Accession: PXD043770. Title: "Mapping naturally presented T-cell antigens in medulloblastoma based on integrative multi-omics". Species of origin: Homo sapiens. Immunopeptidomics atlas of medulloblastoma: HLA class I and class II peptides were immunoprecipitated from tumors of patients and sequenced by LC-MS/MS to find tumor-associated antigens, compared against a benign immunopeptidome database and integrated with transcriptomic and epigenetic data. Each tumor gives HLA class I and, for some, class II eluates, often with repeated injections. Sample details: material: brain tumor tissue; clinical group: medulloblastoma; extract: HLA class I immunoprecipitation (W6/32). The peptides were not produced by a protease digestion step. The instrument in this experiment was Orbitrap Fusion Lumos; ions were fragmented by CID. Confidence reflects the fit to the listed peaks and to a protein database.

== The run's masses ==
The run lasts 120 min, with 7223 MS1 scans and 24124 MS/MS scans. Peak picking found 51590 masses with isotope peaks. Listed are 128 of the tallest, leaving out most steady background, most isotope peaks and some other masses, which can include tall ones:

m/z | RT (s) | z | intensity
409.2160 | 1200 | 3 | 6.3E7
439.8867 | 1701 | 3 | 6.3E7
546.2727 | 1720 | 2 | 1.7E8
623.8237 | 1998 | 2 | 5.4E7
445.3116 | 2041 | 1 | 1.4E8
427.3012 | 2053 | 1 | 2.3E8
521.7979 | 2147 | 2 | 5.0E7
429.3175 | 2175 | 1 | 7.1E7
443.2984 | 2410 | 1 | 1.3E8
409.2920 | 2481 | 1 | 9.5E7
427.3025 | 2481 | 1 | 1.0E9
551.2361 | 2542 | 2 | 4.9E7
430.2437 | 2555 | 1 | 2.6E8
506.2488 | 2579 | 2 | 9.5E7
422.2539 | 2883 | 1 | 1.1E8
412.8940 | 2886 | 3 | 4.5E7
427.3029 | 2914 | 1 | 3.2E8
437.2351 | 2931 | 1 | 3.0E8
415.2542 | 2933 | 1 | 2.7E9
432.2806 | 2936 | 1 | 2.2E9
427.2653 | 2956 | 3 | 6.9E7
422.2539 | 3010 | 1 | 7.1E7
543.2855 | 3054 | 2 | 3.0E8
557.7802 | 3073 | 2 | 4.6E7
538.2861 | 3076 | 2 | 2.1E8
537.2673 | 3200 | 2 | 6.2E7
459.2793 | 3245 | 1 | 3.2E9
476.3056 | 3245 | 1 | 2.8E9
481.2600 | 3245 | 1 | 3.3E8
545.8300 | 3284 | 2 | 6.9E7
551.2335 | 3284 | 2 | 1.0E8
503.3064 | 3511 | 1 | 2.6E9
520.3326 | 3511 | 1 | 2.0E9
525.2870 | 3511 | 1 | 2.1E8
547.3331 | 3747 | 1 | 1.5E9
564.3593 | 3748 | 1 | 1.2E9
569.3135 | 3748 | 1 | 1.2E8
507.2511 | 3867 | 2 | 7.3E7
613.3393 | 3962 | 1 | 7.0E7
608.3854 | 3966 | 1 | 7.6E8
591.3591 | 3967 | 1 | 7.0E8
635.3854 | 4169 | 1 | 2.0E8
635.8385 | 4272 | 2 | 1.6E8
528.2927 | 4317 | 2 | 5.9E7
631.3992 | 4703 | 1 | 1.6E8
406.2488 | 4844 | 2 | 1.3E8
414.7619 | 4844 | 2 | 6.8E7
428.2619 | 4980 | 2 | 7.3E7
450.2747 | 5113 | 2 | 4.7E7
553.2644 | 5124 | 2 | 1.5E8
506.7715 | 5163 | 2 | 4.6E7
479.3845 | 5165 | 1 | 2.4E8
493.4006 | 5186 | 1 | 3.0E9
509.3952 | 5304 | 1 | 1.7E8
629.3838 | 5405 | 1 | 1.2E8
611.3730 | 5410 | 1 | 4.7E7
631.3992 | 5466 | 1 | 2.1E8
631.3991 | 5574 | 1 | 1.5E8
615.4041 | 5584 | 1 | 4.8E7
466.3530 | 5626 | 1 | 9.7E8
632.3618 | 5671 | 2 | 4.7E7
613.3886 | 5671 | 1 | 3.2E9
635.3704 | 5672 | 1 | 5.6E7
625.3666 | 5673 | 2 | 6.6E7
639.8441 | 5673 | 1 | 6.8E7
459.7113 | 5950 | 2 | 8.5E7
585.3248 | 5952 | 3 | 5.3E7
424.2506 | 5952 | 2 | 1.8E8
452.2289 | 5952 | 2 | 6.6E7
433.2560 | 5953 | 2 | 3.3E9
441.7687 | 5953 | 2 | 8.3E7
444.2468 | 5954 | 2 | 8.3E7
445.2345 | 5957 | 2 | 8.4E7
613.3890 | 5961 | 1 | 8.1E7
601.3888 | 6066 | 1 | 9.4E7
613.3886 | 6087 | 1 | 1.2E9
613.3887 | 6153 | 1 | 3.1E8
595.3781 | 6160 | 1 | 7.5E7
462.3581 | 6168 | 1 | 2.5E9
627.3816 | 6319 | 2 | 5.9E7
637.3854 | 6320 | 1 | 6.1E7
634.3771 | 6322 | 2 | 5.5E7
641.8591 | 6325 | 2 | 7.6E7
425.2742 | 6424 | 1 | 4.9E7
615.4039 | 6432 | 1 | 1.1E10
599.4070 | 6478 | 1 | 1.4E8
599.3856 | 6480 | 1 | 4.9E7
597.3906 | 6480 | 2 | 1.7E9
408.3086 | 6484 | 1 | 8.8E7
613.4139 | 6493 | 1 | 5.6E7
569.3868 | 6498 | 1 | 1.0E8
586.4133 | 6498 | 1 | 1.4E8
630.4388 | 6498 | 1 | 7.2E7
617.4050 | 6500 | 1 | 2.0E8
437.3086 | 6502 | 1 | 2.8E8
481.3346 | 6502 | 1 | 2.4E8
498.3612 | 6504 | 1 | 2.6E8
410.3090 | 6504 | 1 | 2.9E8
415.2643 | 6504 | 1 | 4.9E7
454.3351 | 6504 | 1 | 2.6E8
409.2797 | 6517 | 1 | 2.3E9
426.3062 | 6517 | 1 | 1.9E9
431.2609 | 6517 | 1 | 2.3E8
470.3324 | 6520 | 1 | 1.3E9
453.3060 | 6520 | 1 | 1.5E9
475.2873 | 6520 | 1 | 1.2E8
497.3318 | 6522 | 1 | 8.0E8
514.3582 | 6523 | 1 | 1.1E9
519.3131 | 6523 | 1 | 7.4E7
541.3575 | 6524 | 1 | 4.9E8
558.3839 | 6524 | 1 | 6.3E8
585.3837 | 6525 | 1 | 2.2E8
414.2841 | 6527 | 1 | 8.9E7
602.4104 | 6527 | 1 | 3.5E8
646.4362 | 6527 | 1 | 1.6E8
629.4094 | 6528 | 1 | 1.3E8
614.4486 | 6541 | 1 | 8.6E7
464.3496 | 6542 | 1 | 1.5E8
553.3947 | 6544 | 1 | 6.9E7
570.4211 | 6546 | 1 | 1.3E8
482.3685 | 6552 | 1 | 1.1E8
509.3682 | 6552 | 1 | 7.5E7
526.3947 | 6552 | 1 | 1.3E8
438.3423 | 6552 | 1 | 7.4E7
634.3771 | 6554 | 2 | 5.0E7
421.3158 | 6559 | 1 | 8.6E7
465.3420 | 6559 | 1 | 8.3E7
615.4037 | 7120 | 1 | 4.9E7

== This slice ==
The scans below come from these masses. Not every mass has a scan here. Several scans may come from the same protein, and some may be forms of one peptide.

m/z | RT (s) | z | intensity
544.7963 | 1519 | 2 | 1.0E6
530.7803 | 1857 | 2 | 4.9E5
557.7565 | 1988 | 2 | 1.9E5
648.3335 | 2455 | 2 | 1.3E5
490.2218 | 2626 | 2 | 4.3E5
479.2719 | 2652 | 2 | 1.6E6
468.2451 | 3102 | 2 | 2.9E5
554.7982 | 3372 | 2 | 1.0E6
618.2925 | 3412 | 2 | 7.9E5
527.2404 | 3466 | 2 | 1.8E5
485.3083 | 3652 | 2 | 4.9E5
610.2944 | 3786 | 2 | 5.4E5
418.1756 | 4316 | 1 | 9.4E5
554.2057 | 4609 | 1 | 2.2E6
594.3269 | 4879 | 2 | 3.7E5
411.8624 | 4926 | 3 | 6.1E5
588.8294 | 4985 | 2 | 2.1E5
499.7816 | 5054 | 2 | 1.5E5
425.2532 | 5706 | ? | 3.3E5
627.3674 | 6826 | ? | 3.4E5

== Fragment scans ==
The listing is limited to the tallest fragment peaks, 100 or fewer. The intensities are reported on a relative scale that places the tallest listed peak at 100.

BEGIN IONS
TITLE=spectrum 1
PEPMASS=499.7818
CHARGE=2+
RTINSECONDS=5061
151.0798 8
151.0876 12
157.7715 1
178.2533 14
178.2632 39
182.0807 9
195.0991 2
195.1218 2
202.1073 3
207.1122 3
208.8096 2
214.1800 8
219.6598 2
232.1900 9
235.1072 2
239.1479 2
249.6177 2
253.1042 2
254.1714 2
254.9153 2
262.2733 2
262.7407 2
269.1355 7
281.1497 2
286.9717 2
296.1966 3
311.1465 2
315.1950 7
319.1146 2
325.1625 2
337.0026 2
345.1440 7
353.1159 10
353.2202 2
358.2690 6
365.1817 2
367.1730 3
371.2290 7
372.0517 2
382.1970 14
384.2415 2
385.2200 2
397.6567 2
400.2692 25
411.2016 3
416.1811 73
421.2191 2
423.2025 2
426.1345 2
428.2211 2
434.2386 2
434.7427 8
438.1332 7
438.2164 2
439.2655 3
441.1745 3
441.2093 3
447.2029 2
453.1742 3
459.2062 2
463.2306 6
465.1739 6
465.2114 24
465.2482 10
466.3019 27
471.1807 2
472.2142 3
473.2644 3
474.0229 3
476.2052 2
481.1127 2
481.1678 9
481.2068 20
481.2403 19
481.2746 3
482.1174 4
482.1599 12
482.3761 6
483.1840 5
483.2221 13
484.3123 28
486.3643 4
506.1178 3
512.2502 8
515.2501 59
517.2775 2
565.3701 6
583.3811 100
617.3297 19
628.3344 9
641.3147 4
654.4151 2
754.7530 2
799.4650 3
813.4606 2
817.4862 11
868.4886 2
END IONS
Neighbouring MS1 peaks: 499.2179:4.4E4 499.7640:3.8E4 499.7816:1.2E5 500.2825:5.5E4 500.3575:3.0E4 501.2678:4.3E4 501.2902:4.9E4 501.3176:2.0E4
Possible identities:
1) SVLALVAYY: confident
Protein: NCK-interacting protein with SH3 domain (NCKIPSD, Q9NZQ3)
Fragment matches:
m/z 182.0807: y(1)
m/z 207.1122: int AY-CO
m/z 235.1072: int AY
m/z 345.1440: y(2)
m/z 353.2202: b(4)-H2O
m/z 371.2290: b(4)
m/z 416.1811: y(3)
m/z 466.3019: b(5)-H2O
m/z 484.3123: b(5)
m/z 515.2501: y(4)
m/z 565.3701: b(6)-H2O
m/z 583.3811: b(6)
m/z 628.3344: y(5)
m/z 654.4151: b(7)
m/z 799.4650: b(8)-H2O
m/z 817.4862: b(8)

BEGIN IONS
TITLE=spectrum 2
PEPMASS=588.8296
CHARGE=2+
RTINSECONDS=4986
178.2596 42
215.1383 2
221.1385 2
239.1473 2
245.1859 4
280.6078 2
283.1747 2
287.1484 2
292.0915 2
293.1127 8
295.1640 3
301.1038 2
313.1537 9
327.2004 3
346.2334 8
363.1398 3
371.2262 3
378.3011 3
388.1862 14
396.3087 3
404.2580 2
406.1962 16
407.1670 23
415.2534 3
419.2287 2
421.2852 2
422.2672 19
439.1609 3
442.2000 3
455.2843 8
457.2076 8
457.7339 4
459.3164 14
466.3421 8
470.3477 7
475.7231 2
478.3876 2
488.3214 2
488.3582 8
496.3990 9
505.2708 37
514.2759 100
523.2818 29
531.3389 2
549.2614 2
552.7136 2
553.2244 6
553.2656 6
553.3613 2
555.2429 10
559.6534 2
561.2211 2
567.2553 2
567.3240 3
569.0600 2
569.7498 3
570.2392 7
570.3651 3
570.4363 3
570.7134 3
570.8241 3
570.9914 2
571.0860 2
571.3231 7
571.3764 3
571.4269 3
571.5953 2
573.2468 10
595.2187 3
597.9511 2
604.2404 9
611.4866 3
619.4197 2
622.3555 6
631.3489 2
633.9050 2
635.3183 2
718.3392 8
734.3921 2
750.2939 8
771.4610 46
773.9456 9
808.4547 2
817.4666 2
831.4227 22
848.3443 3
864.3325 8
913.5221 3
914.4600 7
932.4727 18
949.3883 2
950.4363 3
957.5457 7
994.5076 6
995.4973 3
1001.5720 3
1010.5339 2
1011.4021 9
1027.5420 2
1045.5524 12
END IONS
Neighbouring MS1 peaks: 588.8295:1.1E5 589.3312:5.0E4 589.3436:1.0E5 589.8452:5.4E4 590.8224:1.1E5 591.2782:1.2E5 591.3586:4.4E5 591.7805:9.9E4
Possible identities:
1) EYLPSQITIL: confident
Protein: NFX1-type zinc finger-containing protein 1 (ZNFX1, Q9P2E3)
Fragment matches:
m/z 245.1859: y(2)
m/z 293.1127: b(2)
m/z 346.2334: y(3)
m/z 388.1862: b(3)-H2O
m/z 406.1962: b(3)
m/z 459.3164: y(4)
m/z 718.3392: b(6)
m/z 771.4610: y(7)
m/z 831.4227: b(7)
m/z 914.4600: b(8)-H2O
m/z 932.4727: b(8)
m/z 1027.5420: b(9)-H2O
m/z 1045.5524: b(9)

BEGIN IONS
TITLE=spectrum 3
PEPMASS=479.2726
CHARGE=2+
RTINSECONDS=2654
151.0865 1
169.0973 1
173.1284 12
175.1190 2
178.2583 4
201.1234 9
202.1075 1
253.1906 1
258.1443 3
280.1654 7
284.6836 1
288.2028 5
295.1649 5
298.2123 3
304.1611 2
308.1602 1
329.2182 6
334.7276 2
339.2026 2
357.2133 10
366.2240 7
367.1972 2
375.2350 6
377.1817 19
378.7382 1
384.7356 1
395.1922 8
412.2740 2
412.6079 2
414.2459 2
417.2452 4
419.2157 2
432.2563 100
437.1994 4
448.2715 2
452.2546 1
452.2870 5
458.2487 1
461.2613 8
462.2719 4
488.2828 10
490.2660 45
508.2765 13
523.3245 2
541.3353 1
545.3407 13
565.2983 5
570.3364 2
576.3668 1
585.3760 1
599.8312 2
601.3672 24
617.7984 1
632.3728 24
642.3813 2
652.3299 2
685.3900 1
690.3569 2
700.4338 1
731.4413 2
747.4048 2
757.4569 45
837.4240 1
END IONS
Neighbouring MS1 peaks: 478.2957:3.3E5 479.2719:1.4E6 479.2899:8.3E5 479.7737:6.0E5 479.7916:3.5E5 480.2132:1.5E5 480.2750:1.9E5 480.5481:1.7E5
Possible identities:
1) EPVSLGSLR: confident
Protein: Glutathione peroxidase 1 (GPX1, P07203)
Fragment matches:
m/z 173.1284: int SL-CO
m/z 175.1190: y(1)
m/z 201.1234: int SL
m/z 258.1443: int SLG
m/z 288.2028: y(2)
m/z 308.1602: b(3)-H2O
m/z 357.2133: int VSLG
m/z 366.2240: y(7)^2
m/z 375.2350: y(3)
m/z 395.1922: b(4)-H2O
m/z 414.2459: y(4)-H2O
m/z 432.2563: y(4)
m/z 508.2765: b(5)-H2O
m/z 545.3407: y(5)
m/z 565.2983: b(6)-H2O
m/z 632.3728: y(6)
m/z 652.3299: b(7)-H2O
m/z 731.4413: y(7)

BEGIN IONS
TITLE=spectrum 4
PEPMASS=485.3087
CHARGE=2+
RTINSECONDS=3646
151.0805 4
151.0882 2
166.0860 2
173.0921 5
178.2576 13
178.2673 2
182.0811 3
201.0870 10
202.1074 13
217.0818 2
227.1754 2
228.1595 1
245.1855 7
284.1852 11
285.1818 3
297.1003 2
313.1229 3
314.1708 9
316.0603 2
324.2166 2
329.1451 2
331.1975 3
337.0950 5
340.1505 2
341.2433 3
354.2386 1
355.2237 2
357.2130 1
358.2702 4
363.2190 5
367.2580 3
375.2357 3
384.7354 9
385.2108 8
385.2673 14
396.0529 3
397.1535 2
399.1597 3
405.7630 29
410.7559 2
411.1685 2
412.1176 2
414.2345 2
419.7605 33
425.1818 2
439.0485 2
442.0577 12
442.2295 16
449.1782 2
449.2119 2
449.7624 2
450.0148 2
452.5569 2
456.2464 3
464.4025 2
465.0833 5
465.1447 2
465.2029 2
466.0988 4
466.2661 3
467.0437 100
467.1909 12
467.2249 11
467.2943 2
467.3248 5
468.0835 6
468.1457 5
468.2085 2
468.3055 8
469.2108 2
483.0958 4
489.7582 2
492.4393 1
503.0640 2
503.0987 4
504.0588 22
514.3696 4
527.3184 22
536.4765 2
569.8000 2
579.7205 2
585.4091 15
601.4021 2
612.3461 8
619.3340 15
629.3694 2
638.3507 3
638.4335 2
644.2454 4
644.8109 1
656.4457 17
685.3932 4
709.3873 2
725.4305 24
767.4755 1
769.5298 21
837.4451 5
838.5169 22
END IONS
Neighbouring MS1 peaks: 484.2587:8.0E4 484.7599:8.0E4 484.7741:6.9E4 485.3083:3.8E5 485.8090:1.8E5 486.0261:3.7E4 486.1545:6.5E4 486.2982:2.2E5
Possible identities:
1) AELAARILL: confident
Protein: Protein NDRG2 (NDRG2, Q9UN36)
Fragment matches:
m/z 173.0921: a(2)
m/z 201.0870: b(2)
m/z 227.1754: y(2)-H2O
m/z 245.1855: y(2)
m/z 314.1708: b(3)
m/z 357.2130: a(4)
m/z 358.2702: y(3)
m/z 363.2190: b(7)^2
m/z 385.2108: b(4)
m/z 385.2673: y(7)^2
m/z 410.7559: b(8)-H2O^2
m/z 419.7605: b(8)^2
m/z 456.2464: b(5)
m/z 514.3696: y(4)
m/z 585.4091: y(5)
m/z 612.3461: b(6)
m/z 656.4457: y(6)
m/z 725.4305: b(7)
m/z 769.5298: y(7)
m/z 838.5169: b(8)
Likely also present: AEQLPVAQI (2+, m/z 484.77): b(3) 329.1451, y(3) 331.1975, b(4) 442.2295, y(5) 527.3184, b(6) 638.3507, b(7) 709.3873, b(8) 837.4451

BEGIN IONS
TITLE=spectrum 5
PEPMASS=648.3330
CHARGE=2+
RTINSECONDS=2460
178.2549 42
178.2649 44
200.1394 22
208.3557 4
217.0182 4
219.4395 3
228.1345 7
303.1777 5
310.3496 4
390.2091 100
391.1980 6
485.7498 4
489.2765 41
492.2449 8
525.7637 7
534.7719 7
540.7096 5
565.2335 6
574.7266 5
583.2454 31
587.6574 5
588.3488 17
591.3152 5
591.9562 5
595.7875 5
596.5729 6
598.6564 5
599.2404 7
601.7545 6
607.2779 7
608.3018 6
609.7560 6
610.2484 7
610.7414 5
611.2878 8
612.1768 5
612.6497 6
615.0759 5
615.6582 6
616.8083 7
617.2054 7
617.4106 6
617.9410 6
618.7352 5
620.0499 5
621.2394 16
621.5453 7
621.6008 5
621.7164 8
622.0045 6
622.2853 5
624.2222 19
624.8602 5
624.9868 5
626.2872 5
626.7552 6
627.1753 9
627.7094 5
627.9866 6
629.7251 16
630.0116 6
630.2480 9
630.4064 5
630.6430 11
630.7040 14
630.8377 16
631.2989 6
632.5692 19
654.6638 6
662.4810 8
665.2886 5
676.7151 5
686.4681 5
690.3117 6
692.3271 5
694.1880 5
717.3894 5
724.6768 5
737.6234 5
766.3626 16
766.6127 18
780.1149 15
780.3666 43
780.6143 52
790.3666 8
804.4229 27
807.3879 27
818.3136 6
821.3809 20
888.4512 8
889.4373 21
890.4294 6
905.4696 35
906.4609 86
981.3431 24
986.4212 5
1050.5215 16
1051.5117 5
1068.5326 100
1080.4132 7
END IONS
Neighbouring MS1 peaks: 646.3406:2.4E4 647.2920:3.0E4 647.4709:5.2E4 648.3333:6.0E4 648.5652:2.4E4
Possible identities:
1) NIYTSEVVSQR: confident
Protein: C3 and PZP-like alpha-2-macroglobulin domain-containing protein 8 (CPAMD8, Q8IZJ3)
Fragment matches:
m/z 200.1394: a(2)
m/z 228.1345: b(2)
m/z 303.1777: y(2)
m/z 390.2091: y(3)
m/z 391.1980: b(3)
m/z 489.2765: y(4)
m/z 492.2449: b(4)
m/z 525.7637: y(9)-H2O^2
m/z 534.7719: y(9)^2
m/z 588.3488: y(5)
m/z 591.3152: y(10)^2
m/z 690.3117: b(6)-H2O
m/z 717.3894: y(6)
m/z 790.3666: b(7)-NH3
m/z 804.4229: y(7)
m/z 807.3879: b(7)
m/z 888.4512: b(8)-H2O
m/z 889.4373: b(8)-NH3
m/z 905.4696: y(8)
m/z 906.4609: b(8)
m/z 1050.5215: y(9)-H2O
m/z 1051.5117: y(9)-NH3
m/z 1068.5326: y(9)

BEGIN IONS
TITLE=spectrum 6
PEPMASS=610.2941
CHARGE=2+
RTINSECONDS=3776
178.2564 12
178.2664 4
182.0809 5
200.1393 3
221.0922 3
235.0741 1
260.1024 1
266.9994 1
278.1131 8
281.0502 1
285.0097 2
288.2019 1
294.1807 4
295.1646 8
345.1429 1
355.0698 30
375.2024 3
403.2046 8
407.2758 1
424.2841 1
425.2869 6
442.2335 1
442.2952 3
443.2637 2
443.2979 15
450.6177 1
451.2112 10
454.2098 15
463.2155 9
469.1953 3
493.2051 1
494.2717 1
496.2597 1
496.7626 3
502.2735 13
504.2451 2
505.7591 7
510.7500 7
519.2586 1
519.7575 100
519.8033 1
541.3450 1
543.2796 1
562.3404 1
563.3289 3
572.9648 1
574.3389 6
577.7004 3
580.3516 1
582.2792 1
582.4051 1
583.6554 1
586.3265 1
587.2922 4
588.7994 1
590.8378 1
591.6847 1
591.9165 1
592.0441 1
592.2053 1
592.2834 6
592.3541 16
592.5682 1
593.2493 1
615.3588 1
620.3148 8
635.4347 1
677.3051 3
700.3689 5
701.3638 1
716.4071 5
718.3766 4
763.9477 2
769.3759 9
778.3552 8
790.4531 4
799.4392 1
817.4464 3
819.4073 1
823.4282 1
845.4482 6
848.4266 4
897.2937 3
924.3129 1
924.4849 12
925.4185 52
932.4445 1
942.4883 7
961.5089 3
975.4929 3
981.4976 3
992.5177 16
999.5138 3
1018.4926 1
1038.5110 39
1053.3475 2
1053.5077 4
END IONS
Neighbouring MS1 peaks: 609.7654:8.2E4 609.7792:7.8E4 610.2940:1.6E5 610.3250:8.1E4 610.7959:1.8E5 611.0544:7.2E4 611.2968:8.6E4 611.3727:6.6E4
Possible identities:
1) RMYPETFLY: confident
Protein: Dipeptidase 1 (DPEP1, P16444)
Fragment matches:
m/z 182.0809: y(1)
m/z 295.1646: y(2)
m/z 442.2335: y(3)
m/z 451.2112: b(3)
m/z 454.2098: b(7)-H2O^2
m/z 463.2155: b(7)^2
m/z 510.7500: b(8)-H2O^2
m/z 519.7575: b(8)^2
m/z 543.2796: y(4)
m/z 677.3051: b(5)
m/z 769.3759: y(6)
m/z 778.3552: b(6)
m/z 925.4185: b(7)
m/z 932.4445: y(7)
m/z 1038.5110: b(8)
Likely also present: NIFETIVNNR (2+, m/z 610.32): b(3) 375.2024, y(3) 403.2046, y(4) 502.2735, b(4) 504.2451, y(5) 615.3588, y(6) 716.4071, b(6) 718.3766, b(7) 817.4464, y(7) 845.4482, y(8) 992.5177

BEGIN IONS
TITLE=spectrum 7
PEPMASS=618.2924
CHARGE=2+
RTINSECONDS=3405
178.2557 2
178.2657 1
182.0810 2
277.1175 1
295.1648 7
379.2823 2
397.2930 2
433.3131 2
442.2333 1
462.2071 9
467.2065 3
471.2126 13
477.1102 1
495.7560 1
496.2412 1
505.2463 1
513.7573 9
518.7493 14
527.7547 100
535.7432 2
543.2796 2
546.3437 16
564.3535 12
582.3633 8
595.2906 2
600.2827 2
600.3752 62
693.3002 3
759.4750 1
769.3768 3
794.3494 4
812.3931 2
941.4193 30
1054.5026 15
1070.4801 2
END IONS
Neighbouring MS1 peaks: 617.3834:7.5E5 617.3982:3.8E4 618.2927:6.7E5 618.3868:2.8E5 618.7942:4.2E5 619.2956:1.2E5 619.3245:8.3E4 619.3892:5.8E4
Against scan 6, this peptide measures about 16.00 Da heavier. The peaks in common include that scan's y(1), y(2), y(3), y(4) and y(6). Moved by the same mass, divided by the ion's charge: that scan's b(3) to 467.2065, b(5) to 693.3002, b(6) to 794.3494, b(7) to 941.4193, b(7)^2 to 471.2126.
Possible identities:
1) RM[+15.9949]YPETFLY: confident
Protein: Dipeptidase 1 (DPEP1, P16444)
Fragment matches:
m/z 182.0810: y(1)
m/z 295.1648: y(2)
m/z 442.2333: y(3)
m/z 462.2071: b(7)-H2O^2
m/z 467.2065: b(3)
m/z 471.2126: b(7)^2
m/z 518.7493: b(8)-H2O^2
m/z 527.7547: b(8)^2
m/z 543.2796: y(4)
m/z 693.3002: b(5)
m/z 769.3768: y(6)
m/z 794.3494: b(6)
m/z 941.4193: b(7)
m/z 1054.5026: b(8)

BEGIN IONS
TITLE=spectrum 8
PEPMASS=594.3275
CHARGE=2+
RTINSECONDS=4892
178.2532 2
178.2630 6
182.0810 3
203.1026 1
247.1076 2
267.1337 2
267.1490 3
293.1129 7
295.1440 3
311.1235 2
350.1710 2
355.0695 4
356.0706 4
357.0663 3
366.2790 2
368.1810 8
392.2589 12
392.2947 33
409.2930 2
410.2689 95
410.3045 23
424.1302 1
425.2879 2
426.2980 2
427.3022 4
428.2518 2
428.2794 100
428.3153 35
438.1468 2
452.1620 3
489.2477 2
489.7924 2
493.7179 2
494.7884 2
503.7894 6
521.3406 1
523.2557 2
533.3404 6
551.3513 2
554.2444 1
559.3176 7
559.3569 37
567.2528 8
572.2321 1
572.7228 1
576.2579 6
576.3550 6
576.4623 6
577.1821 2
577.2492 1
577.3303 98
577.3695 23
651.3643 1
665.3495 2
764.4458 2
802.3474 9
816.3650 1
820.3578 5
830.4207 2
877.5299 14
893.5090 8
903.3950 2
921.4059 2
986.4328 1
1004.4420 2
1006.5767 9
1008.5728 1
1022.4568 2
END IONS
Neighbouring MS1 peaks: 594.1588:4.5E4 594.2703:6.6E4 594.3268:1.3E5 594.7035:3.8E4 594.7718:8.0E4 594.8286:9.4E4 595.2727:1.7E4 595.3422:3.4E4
Possible identities:
1) FFSLRLLEY: probable
Protein: Stabilin-1 (STAB1, Q9NY15)
Fragment matches:
m/z 182.0810: y(1)
m/z 267.1490: a(2)
m/z 293.1129: y(2)-H2O
m/z 295.1440: b(2)
m/z 311.1235: y(2)
m/z 494.7884: b(8)-H2O^2
m/z 503.7894: b(8)^2
m/z 651.3643: b(5)
m/z 764.4458: b(6)
m/z 877.5299: b(7)
m/z 893.5090: y(7)
m/z 1006.5767: b(8)

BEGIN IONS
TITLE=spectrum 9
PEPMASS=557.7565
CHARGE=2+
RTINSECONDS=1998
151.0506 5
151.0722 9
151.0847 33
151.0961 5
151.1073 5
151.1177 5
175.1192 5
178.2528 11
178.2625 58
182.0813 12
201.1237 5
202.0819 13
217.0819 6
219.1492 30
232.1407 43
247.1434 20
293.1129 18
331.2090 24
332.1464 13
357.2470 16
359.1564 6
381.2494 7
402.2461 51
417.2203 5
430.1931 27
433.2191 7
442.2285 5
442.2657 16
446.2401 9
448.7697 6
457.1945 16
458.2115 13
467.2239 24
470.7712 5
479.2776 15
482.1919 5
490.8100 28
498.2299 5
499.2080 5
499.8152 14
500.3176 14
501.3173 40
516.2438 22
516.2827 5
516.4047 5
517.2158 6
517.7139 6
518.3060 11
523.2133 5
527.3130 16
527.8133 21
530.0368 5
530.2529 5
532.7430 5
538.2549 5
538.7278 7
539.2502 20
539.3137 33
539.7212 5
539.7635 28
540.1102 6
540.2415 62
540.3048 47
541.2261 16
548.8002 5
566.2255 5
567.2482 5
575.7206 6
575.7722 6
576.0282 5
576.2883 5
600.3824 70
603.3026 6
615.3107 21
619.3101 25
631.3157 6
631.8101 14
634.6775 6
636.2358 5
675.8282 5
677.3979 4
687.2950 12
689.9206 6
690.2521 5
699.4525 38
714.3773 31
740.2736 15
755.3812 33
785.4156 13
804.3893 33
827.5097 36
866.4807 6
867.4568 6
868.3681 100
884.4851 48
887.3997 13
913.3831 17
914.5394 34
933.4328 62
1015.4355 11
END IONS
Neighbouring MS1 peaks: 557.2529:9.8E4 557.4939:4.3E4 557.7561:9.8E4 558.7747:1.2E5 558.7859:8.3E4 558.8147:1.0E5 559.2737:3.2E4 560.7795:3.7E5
Possible identities:
1) VFKEDGQEY: confident
Protein: Eukaryotic translation initiation factor 1A, Y-chromosomal (EIF1AY, O14602) (or a close relative)
Fragment matches:
m/z 182.0813: y(1)
m/z 219.1492: a(2)
m/z 247.1434: b(2)
m/z 293.1129: y(2)-H2O
m/z 430.1931: int KEDG
m/z 458.2115: b(8)-H2O^2
m/z 467.2239: b(8)^2
m/z 619.3101: b(5)
m/z 740.2736: y(6)
m/z 804.3893: b(7)
m/z 868.3681: y(7)
m/z 933.4328: b(8)
m/z 1015.4355: y(8)

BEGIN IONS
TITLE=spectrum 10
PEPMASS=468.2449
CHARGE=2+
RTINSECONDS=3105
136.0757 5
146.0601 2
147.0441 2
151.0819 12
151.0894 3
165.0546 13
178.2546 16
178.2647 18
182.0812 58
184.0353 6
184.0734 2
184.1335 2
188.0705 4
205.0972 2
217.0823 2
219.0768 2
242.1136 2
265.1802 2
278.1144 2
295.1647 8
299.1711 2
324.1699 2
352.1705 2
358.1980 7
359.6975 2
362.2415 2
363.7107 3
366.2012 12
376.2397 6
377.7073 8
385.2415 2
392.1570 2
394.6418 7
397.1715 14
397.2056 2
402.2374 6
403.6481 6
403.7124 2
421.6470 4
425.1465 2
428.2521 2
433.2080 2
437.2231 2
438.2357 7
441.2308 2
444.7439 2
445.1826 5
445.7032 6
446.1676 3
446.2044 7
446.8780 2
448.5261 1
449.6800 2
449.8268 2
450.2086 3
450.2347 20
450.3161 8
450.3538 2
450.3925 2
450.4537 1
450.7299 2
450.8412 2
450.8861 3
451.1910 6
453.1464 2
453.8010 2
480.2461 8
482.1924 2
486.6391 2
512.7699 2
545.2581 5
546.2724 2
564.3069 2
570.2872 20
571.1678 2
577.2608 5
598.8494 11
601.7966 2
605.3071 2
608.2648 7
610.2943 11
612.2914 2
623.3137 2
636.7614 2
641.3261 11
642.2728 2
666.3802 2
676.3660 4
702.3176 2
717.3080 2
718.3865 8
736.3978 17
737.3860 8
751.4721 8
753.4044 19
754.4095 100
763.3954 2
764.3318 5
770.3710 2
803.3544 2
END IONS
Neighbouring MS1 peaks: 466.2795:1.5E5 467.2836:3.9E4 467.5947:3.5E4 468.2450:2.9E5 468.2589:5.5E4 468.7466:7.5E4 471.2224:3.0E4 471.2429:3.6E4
Possible identities:
1) ATSPVNAIY: confident
Protein: Neurofascin (NFASC, O94856)
Fragment matches:
m/z 136.0757: immonium Y
m/z 182.0812: y(1)
m/z 242.1136: b(3)-H2O
m/z 295.1647: y(2)
m/z 299.1711: int NAI
m/z 366.2012: y(3)
m/z 438.2357: b(5)-H2O
m/z 480.2461: y(4)
m/z 570.2872: b(6)
m/z 623.3137: b(7)-H2O
m/z 641.3261: b(7)
m/z 676.3660: y(6)
m/z 736.3978: b(8)-H2O
m/z 737.3860: b(8)-NH3
m/z 754.4095: b(8)
m/z 763.3954: y(7)

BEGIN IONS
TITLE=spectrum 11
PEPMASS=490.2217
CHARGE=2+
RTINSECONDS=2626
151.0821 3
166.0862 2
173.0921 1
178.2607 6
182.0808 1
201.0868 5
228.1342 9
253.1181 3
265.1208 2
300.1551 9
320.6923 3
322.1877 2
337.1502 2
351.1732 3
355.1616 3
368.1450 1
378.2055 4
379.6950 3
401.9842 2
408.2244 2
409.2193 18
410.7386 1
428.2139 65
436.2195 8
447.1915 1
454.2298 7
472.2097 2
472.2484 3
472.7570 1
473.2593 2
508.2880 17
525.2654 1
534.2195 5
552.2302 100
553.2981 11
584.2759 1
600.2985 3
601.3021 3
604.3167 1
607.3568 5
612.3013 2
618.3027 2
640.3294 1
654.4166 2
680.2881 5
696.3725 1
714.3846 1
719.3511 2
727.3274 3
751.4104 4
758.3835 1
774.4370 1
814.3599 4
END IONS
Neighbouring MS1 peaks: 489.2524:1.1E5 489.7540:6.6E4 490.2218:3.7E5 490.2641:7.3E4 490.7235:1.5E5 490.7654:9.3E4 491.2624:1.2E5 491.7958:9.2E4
Possible identities:
1) AEVQPSDSF: confident
Protein: NFX1-type zinc finger-containing protein 1 (ZNFX1, Q9P2E3)
Fragment matches:
m/z 166.0862: y(1)
m/z 173.0921: a(2)
m/z 201.0868: b(2)
m/z 228.1342: int VQ
m/z 253.1181: y(2)
m/z 300.1551: b(3)
m/z 368.1450: y(3)
m/z 428.2139: b(4)
m/z 454.2298: int EVQP
m/z 525.2654: b(5)
m/z 534.2195: y(5)-H2O
m/z 552.2302: y(5)
m/z 612.3013: b(6)
m/z 680.2881: y(6)
m/z 727.3274: b(7)
m/z 814.3599: b(8)

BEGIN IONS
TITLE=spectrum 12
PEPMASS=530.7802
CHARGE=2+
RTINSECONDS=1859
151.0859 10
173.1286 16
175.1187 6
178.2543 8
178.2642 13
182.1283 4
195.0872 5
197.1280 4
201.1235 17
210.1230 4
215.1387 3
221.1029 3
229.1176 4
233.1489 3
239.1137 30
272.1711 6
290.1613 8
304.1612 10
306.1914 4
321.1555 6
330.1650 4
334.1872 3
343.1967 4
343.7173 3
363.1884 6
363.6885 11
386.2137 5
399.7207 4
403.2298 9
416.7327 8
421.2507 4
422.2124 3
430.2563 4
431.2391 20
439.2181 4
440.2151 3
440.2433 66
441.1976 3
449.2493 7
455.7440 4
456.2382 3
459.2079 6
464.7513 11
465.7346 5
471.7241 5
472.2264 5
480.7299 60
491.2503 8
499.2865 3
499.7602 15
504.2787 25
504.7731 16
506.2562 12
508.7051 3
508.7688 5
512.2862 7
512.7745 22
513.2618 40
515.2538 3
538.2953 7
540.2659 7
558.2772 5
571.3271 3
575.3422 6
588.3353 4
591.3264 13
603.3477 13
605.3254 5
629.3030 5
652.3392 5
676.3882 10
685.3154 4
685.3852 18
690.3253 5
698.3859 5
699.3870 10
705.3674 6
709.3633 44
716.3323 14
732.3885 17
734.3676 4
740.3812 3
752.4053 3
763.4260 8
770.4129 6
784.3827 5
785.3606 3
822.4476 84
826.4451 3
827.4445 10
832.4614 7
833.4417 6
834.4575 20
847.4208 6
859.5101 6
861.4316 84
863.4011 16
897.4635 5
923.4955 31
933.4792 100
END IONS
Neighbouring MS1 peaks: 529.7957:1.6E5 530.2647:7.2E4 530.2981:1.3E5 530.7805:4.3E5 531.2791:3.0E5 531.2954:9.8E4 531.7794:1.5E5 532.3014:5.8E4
Possible identities:
1) HTLGNSLRY: confident
Protein: DNA-directed RNA polymerases I and III subunit RPAC2 (POLR1D, P0DPB6)
Fragment matches:
m/z 221.1029: b(2)-H2O
m/z 239.1137: b(2)
m/z 321.1555: y(2)-NH3
m/z 334.1872: b(3)-H2O
m/z 431.2391: b(8)-H2O^2
m/z 440.2433: b(8)^2
m/z 538.2953: y(4)
m/z 652.3392: y(5)
m/z 705.3674: b(7)-H2O
m/z 709.3633: y(6)
m/z 822.4476: y(7)
m/z 923.4955: y(8)
Likely also present: TVEEVTVER (2+, m/z 531.28): y(1) 175.1187, b(2) 201.1235, y(2) 304.1612, b(3) 330.1650, y(3) 403.2298, b(4) 459.2079, y(4) 504.2787, b(5) 558.2772, y(5) 603.3477, y(6) 732.3885, y(7) 861.4316

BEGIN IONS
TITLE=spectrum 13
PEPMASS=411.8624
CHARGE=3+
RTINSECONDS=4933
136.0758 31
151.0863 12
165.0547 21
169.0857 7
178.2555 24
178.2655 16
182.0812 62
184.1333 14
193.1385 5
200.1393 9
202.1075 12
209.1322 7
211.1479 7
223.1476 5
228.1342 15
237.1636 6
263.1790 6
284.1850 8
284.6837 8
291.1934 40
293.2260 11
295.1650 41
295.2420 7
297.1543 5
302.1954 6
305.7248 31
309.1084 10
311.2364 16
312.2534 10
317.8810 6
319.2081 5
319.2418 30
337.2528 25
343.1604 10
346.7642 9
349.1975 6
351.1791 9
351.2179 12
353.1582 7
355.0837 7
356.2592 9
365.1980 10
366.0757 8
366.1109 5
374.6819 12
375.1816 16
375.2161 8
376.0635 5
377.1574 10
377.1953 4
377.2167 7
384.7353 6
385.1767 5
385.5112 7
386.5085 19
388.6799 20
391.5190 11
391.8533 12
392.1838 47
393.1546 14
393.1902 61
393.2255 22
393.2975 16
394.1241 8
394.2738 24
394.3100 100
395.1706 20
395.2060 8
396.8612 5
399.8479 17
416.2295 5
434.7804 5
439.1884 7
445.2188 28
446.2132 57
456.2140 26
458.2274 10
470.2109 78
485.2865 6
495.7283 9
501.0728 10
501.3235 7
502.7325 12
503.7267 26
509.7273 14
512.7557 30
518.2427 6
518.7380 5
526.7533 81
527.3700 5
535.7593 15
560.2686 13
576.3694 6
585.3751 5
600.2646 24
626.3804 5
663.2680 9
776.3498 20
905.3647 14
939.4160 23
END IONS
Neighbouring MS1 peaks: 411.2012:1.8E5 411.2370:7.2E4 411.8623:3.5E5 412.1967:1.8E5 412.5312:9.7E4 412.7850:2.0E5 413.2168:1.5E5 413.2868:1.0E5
Possible identities:
1) NTNDAFLYIY: possible
Protein: DNA mismatch repair protein Mlh3 (MLH3, Q9UHC1), if the peptide is right
Fragment matches:
m/z 136.0758: immonium Y
m/z 182.0812: y(1)
m/z 295.1650: y(2)
m/z 458.2274: y(3)
m/z 663.2680: b(6)
m/z 776.3498: b(7)
m/z 939.4160: b(8)

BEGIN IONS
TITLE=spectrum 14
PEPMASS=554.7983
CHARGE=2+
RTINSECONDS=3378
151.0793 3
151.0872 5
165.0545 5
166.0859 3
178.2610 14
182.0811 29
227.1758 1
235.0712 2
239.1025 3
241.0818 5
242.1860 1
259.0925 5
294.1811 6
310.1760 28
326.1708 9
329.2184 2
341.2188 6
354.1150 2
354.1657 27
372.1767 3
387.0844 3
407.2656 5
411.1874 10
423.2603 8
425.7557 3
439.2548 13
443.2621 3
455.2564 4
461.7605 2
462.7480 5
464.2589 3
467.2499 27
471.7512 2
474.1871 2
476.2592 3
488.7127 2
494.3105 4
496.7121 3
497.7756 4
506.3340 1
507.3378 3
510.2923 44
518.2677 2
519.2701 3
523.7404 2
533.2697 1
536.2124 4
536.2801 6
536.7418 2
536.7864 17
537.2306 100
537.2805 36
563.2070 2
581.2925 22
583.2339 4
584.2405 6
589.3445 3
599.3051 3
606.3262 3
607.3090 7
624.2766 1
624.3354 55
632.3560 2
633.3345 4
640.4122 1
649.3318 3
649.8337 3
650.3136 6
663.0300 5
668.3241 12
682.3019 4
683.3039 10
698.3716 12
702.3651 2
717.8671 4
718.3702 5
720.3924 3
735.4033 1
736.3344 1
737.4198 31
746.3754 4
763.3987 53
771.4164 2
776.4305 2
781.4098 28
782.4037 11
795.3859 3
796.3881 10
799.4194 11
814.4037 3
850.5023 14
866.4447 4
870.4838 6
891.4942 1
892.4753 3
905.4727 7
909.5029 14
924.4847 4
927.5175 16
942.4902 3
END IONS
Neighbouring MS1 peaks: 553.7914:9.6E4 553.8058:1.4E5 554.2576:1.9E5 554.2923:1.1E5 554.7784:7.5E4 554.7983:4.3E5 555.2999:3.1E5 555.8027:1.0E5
Possible identities:
1) EEILNSLKY: confident
Protein: Glutathione peroxidase 1 (GPX1, P07203) (or a close relative)
Fragment matches:
m/z 182.0811: y(1)
m/z 227.1758: int IL
m/z 241.0818: b(2)-H2O
m/z 242.1860: int LK
m/z 259.0925: b(2)
m/z 310.1760: y(2)
m/z 329.2184: int SLK
m/z 341.2188: int ILN
m/z 354.1657: b(3)-H2O
m/z 372.1767: b(3)
m/z 423.2603: y(3)
m/z 425.7557: y(7)^2
m/z 443.2621: int NSLK
m/z 455.2564: b(8)-H2O^2
m/z 464.2589: b(8)^2
m/z 467.2499: b(4)-H2O
m/z 510.2923: y(4)
m/z 581.2925: b(5)-H2O
m/z 599.3051: b(5)
m/z 606.3262: y(5)-H2O
m/z 607.3090: y(5)-NH3
m/z 624.3354: y(5)
m/z 668.3241: b(6)-H2O
m/z 720.3924: y(6)-NH3
m/z 737.4198: y(6)
m/z 781.4098: b(7)-H2O
m/z 799.4194: b(7)
m/z 850.5023: y(7)
m/z 909.5029: b(8)-H2O
m/z 927.5175: b(8)

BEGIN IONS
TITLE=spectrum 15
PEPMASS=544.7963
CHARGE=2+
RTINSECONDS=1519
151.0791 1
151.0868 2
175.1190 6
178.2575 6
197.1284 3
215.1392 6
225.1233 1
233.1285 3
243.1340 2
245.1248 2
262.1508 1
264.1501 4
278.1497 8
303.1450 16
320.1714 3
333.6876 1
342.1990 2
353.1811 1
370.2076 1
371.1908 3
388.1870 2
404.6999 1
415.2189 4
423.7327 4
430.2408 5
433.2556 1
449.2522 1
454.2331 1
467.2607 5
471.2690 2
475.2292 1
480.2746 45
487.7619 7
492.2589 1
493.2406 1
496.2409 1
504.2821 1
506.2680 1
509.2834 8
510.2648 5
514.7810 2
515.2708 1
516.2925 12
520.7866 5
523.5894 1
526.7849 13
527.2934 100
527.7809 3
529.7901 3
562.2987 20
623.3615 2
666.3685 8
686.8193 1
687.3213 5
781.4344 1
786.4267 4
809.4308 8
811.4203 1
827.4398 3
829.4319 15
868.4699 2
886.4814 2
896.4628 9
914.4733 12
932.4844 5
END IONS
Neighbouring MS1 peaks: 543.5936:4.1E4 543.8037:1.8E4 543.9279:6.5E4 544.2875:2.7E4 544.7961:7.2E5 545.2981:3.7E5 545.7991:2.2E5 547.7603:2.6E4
Possible identities:
1) EIYRPPASR: confident
Protein: Zinc finger CCCH domain-containing protein 14 (ZC3H14, Q6PJT7)
Fragment matches:
m/z 175.1190: y(1)
m/z 215.1392: a(2)
m/z 225.1233: b(2)-H2O
m/z 243.1340: b(2)
m/z 245.1248: y(2)-NH3
m/z 262.1508: y(2)
m/z 264.1501: y(5)^2
m/z 320.1714: int YR
m/z 333.6876: y(6)-NH3^2
m/z 342.1990: y(6)^2
m/z 353.1811: int PPAS
m/z 388.1870: b(3)-H2O
m/z 415.2189: y(7)-NH3^2
m/z 423.7327: y(7)^2
m/z 430.2408: y(4)
m/z 433.2556: int IYR
m/z 471.2690: y(8)-H2O^2
m/z 480.2746: y(8)^2
m/z 509.2834: y(5)-H2O
m/z 510.2648: y(5)-NH3
m/z 527.2934: y(5)
m/z 562.2987: b(4)
m/z 666.3685: y(6)-NH3
m/z 809.4308: b(7)-H2O
m/z 827.4398: b(7)
m/z 829.4319: y(7)-NH3
m/z 886.4814: a(8)
m/z 896.4628: b(8)-H2O
m/z 914.4733: b(8)

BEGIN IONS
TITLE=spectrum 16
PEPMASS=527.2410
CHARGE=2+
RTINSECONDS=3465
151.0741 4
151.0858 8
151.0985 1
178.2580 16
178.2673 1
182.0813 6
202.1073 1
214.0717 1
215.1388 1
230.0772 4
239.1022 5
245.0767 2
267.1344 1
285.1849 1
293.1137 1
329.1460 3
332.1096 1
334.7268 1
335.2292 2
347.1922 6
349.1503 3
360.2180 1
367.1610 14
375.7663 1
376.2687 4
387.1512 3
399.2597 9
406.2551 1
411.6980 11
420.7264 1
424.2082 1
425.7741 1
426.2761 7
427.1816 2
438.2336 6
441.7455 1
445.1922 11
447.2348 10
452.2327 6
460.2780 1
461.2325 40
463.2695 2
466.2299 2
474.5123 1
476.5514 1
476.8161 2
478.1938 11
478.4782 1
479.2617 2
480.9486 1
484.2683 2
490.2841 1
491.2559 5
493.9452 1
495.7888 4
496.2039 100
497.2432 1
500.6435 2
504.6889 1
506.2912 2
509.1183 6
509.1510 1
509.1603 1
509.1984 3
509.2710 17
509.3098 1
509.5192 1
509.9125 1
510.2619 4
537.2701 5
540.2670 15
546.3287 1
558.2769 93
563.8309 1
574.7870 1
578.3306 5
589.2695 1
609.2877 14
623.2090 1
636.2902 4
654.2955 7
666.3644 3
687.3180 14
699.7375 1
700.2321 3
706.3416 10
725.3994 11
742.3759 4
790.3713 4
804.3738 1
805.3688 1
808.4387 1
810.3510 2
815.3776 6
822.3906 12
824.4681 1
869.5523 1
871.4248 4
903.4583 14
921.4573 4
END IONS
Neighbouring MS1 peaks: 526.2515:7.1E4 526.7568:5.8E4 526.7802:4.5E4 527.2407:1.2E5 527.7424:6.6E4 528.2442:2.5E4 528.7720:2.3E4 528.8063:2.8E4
Possible identities:
1) SEDLLEQGY: confident
Protein: Stabilin-1 (STAB1, Q9NY15)
Fragment matches:
m/z 182.0813: y(1)
m/z 239.1022: y(2)
m/z 245.0767: int ED
m/z 332.1096: b(3)
m/z 349.1503: y(3)-H2O
m/z 367.1610: y(3)
m/z 427.1816: b(4)-H2O
m/z 445.1922: b(4)
m/z 478.1938: y(4)-H2O
m/z 496.2039: y(4)
m/z 540.2670: b(5)-H2O
m/z 558.2769: b(5)
m/z 609.2877: y(5)
m/z 687.3180: b(6)
m/z 815.3776: b(7)

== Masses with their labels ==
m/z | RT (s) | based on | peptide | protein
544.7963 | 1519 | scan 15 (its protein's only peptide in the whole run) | EIYRPPASR | ZC3H14 (rests on one peptide)
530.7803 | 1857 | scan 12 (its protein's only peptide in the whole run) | HTLGNSLRY | POLR1D (rests on one peptide)
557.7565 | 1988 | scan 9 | VFKEDGQEY | EIF1AY (or a close relative)
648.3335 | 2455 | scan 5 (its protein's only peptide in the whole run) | NIYTSEVVSQR | CPAMD8 (rests on one peptide)
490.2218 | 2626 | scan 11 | AEVQPSDSF | ZNFX1
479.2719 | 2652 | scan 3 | EPVSLGSLR | GPX1
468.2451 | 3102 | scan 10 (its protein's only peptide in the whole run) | ATSPVNAIY | NFASC (rests on one peptide)
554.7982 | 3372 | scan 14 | EEILNSLKY | GPX1 (or a close relative)
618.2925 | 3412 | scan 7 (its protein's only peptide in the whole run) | RM[+15.9949]YPETFLY | DPEP1 (rests on one peptide)
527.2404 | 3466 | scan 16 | SEDLLEQGY | STAB1
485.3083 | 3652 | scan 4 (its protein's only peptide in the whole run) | AELAARILL | NDRG2 (rests on one peptide)
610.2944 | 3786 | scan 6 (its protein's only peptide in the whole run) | RMYPETFLY | DPEP1 (rests on one peptide)
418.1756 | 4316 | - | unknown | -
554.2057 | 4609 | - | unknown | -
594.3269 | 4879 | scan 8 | FFSLRLLEY | STAB1
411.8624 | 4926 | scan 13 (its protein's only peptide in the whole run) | NTNDAFLYIY (only a guess) | MLH3, if the peptide is right (rests on one peptide)
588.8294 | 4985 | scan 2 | EYLPSQITIL | ZNFX1
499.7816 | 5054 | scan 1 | SVLALVAYY | NCKIPSD
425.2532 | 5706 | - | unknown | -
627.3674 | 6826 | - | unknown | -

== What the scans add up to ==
- Scans 2 and 11: 2 peptides of NFX1-type zinc finger-containing protein 1 (ZNFX1, Q9P2E3). These scans cover residues 495-503 and 1148-1157 of its 1918 residues.
- Scans 3 and 14: 2 peptides of Glutathione peroxidase 1 (GPX1, P07203). These scans cover residues 28-36 and 90-98 of its 203 residues. 1 of the peptides could also come from a close relative.
- Scans 8 and 16: 2 peptides of Stabilin-1 (STAB1, Q9NY15). These scans cover residues 1597-1605 and 1655-1663 of its 2570 residues.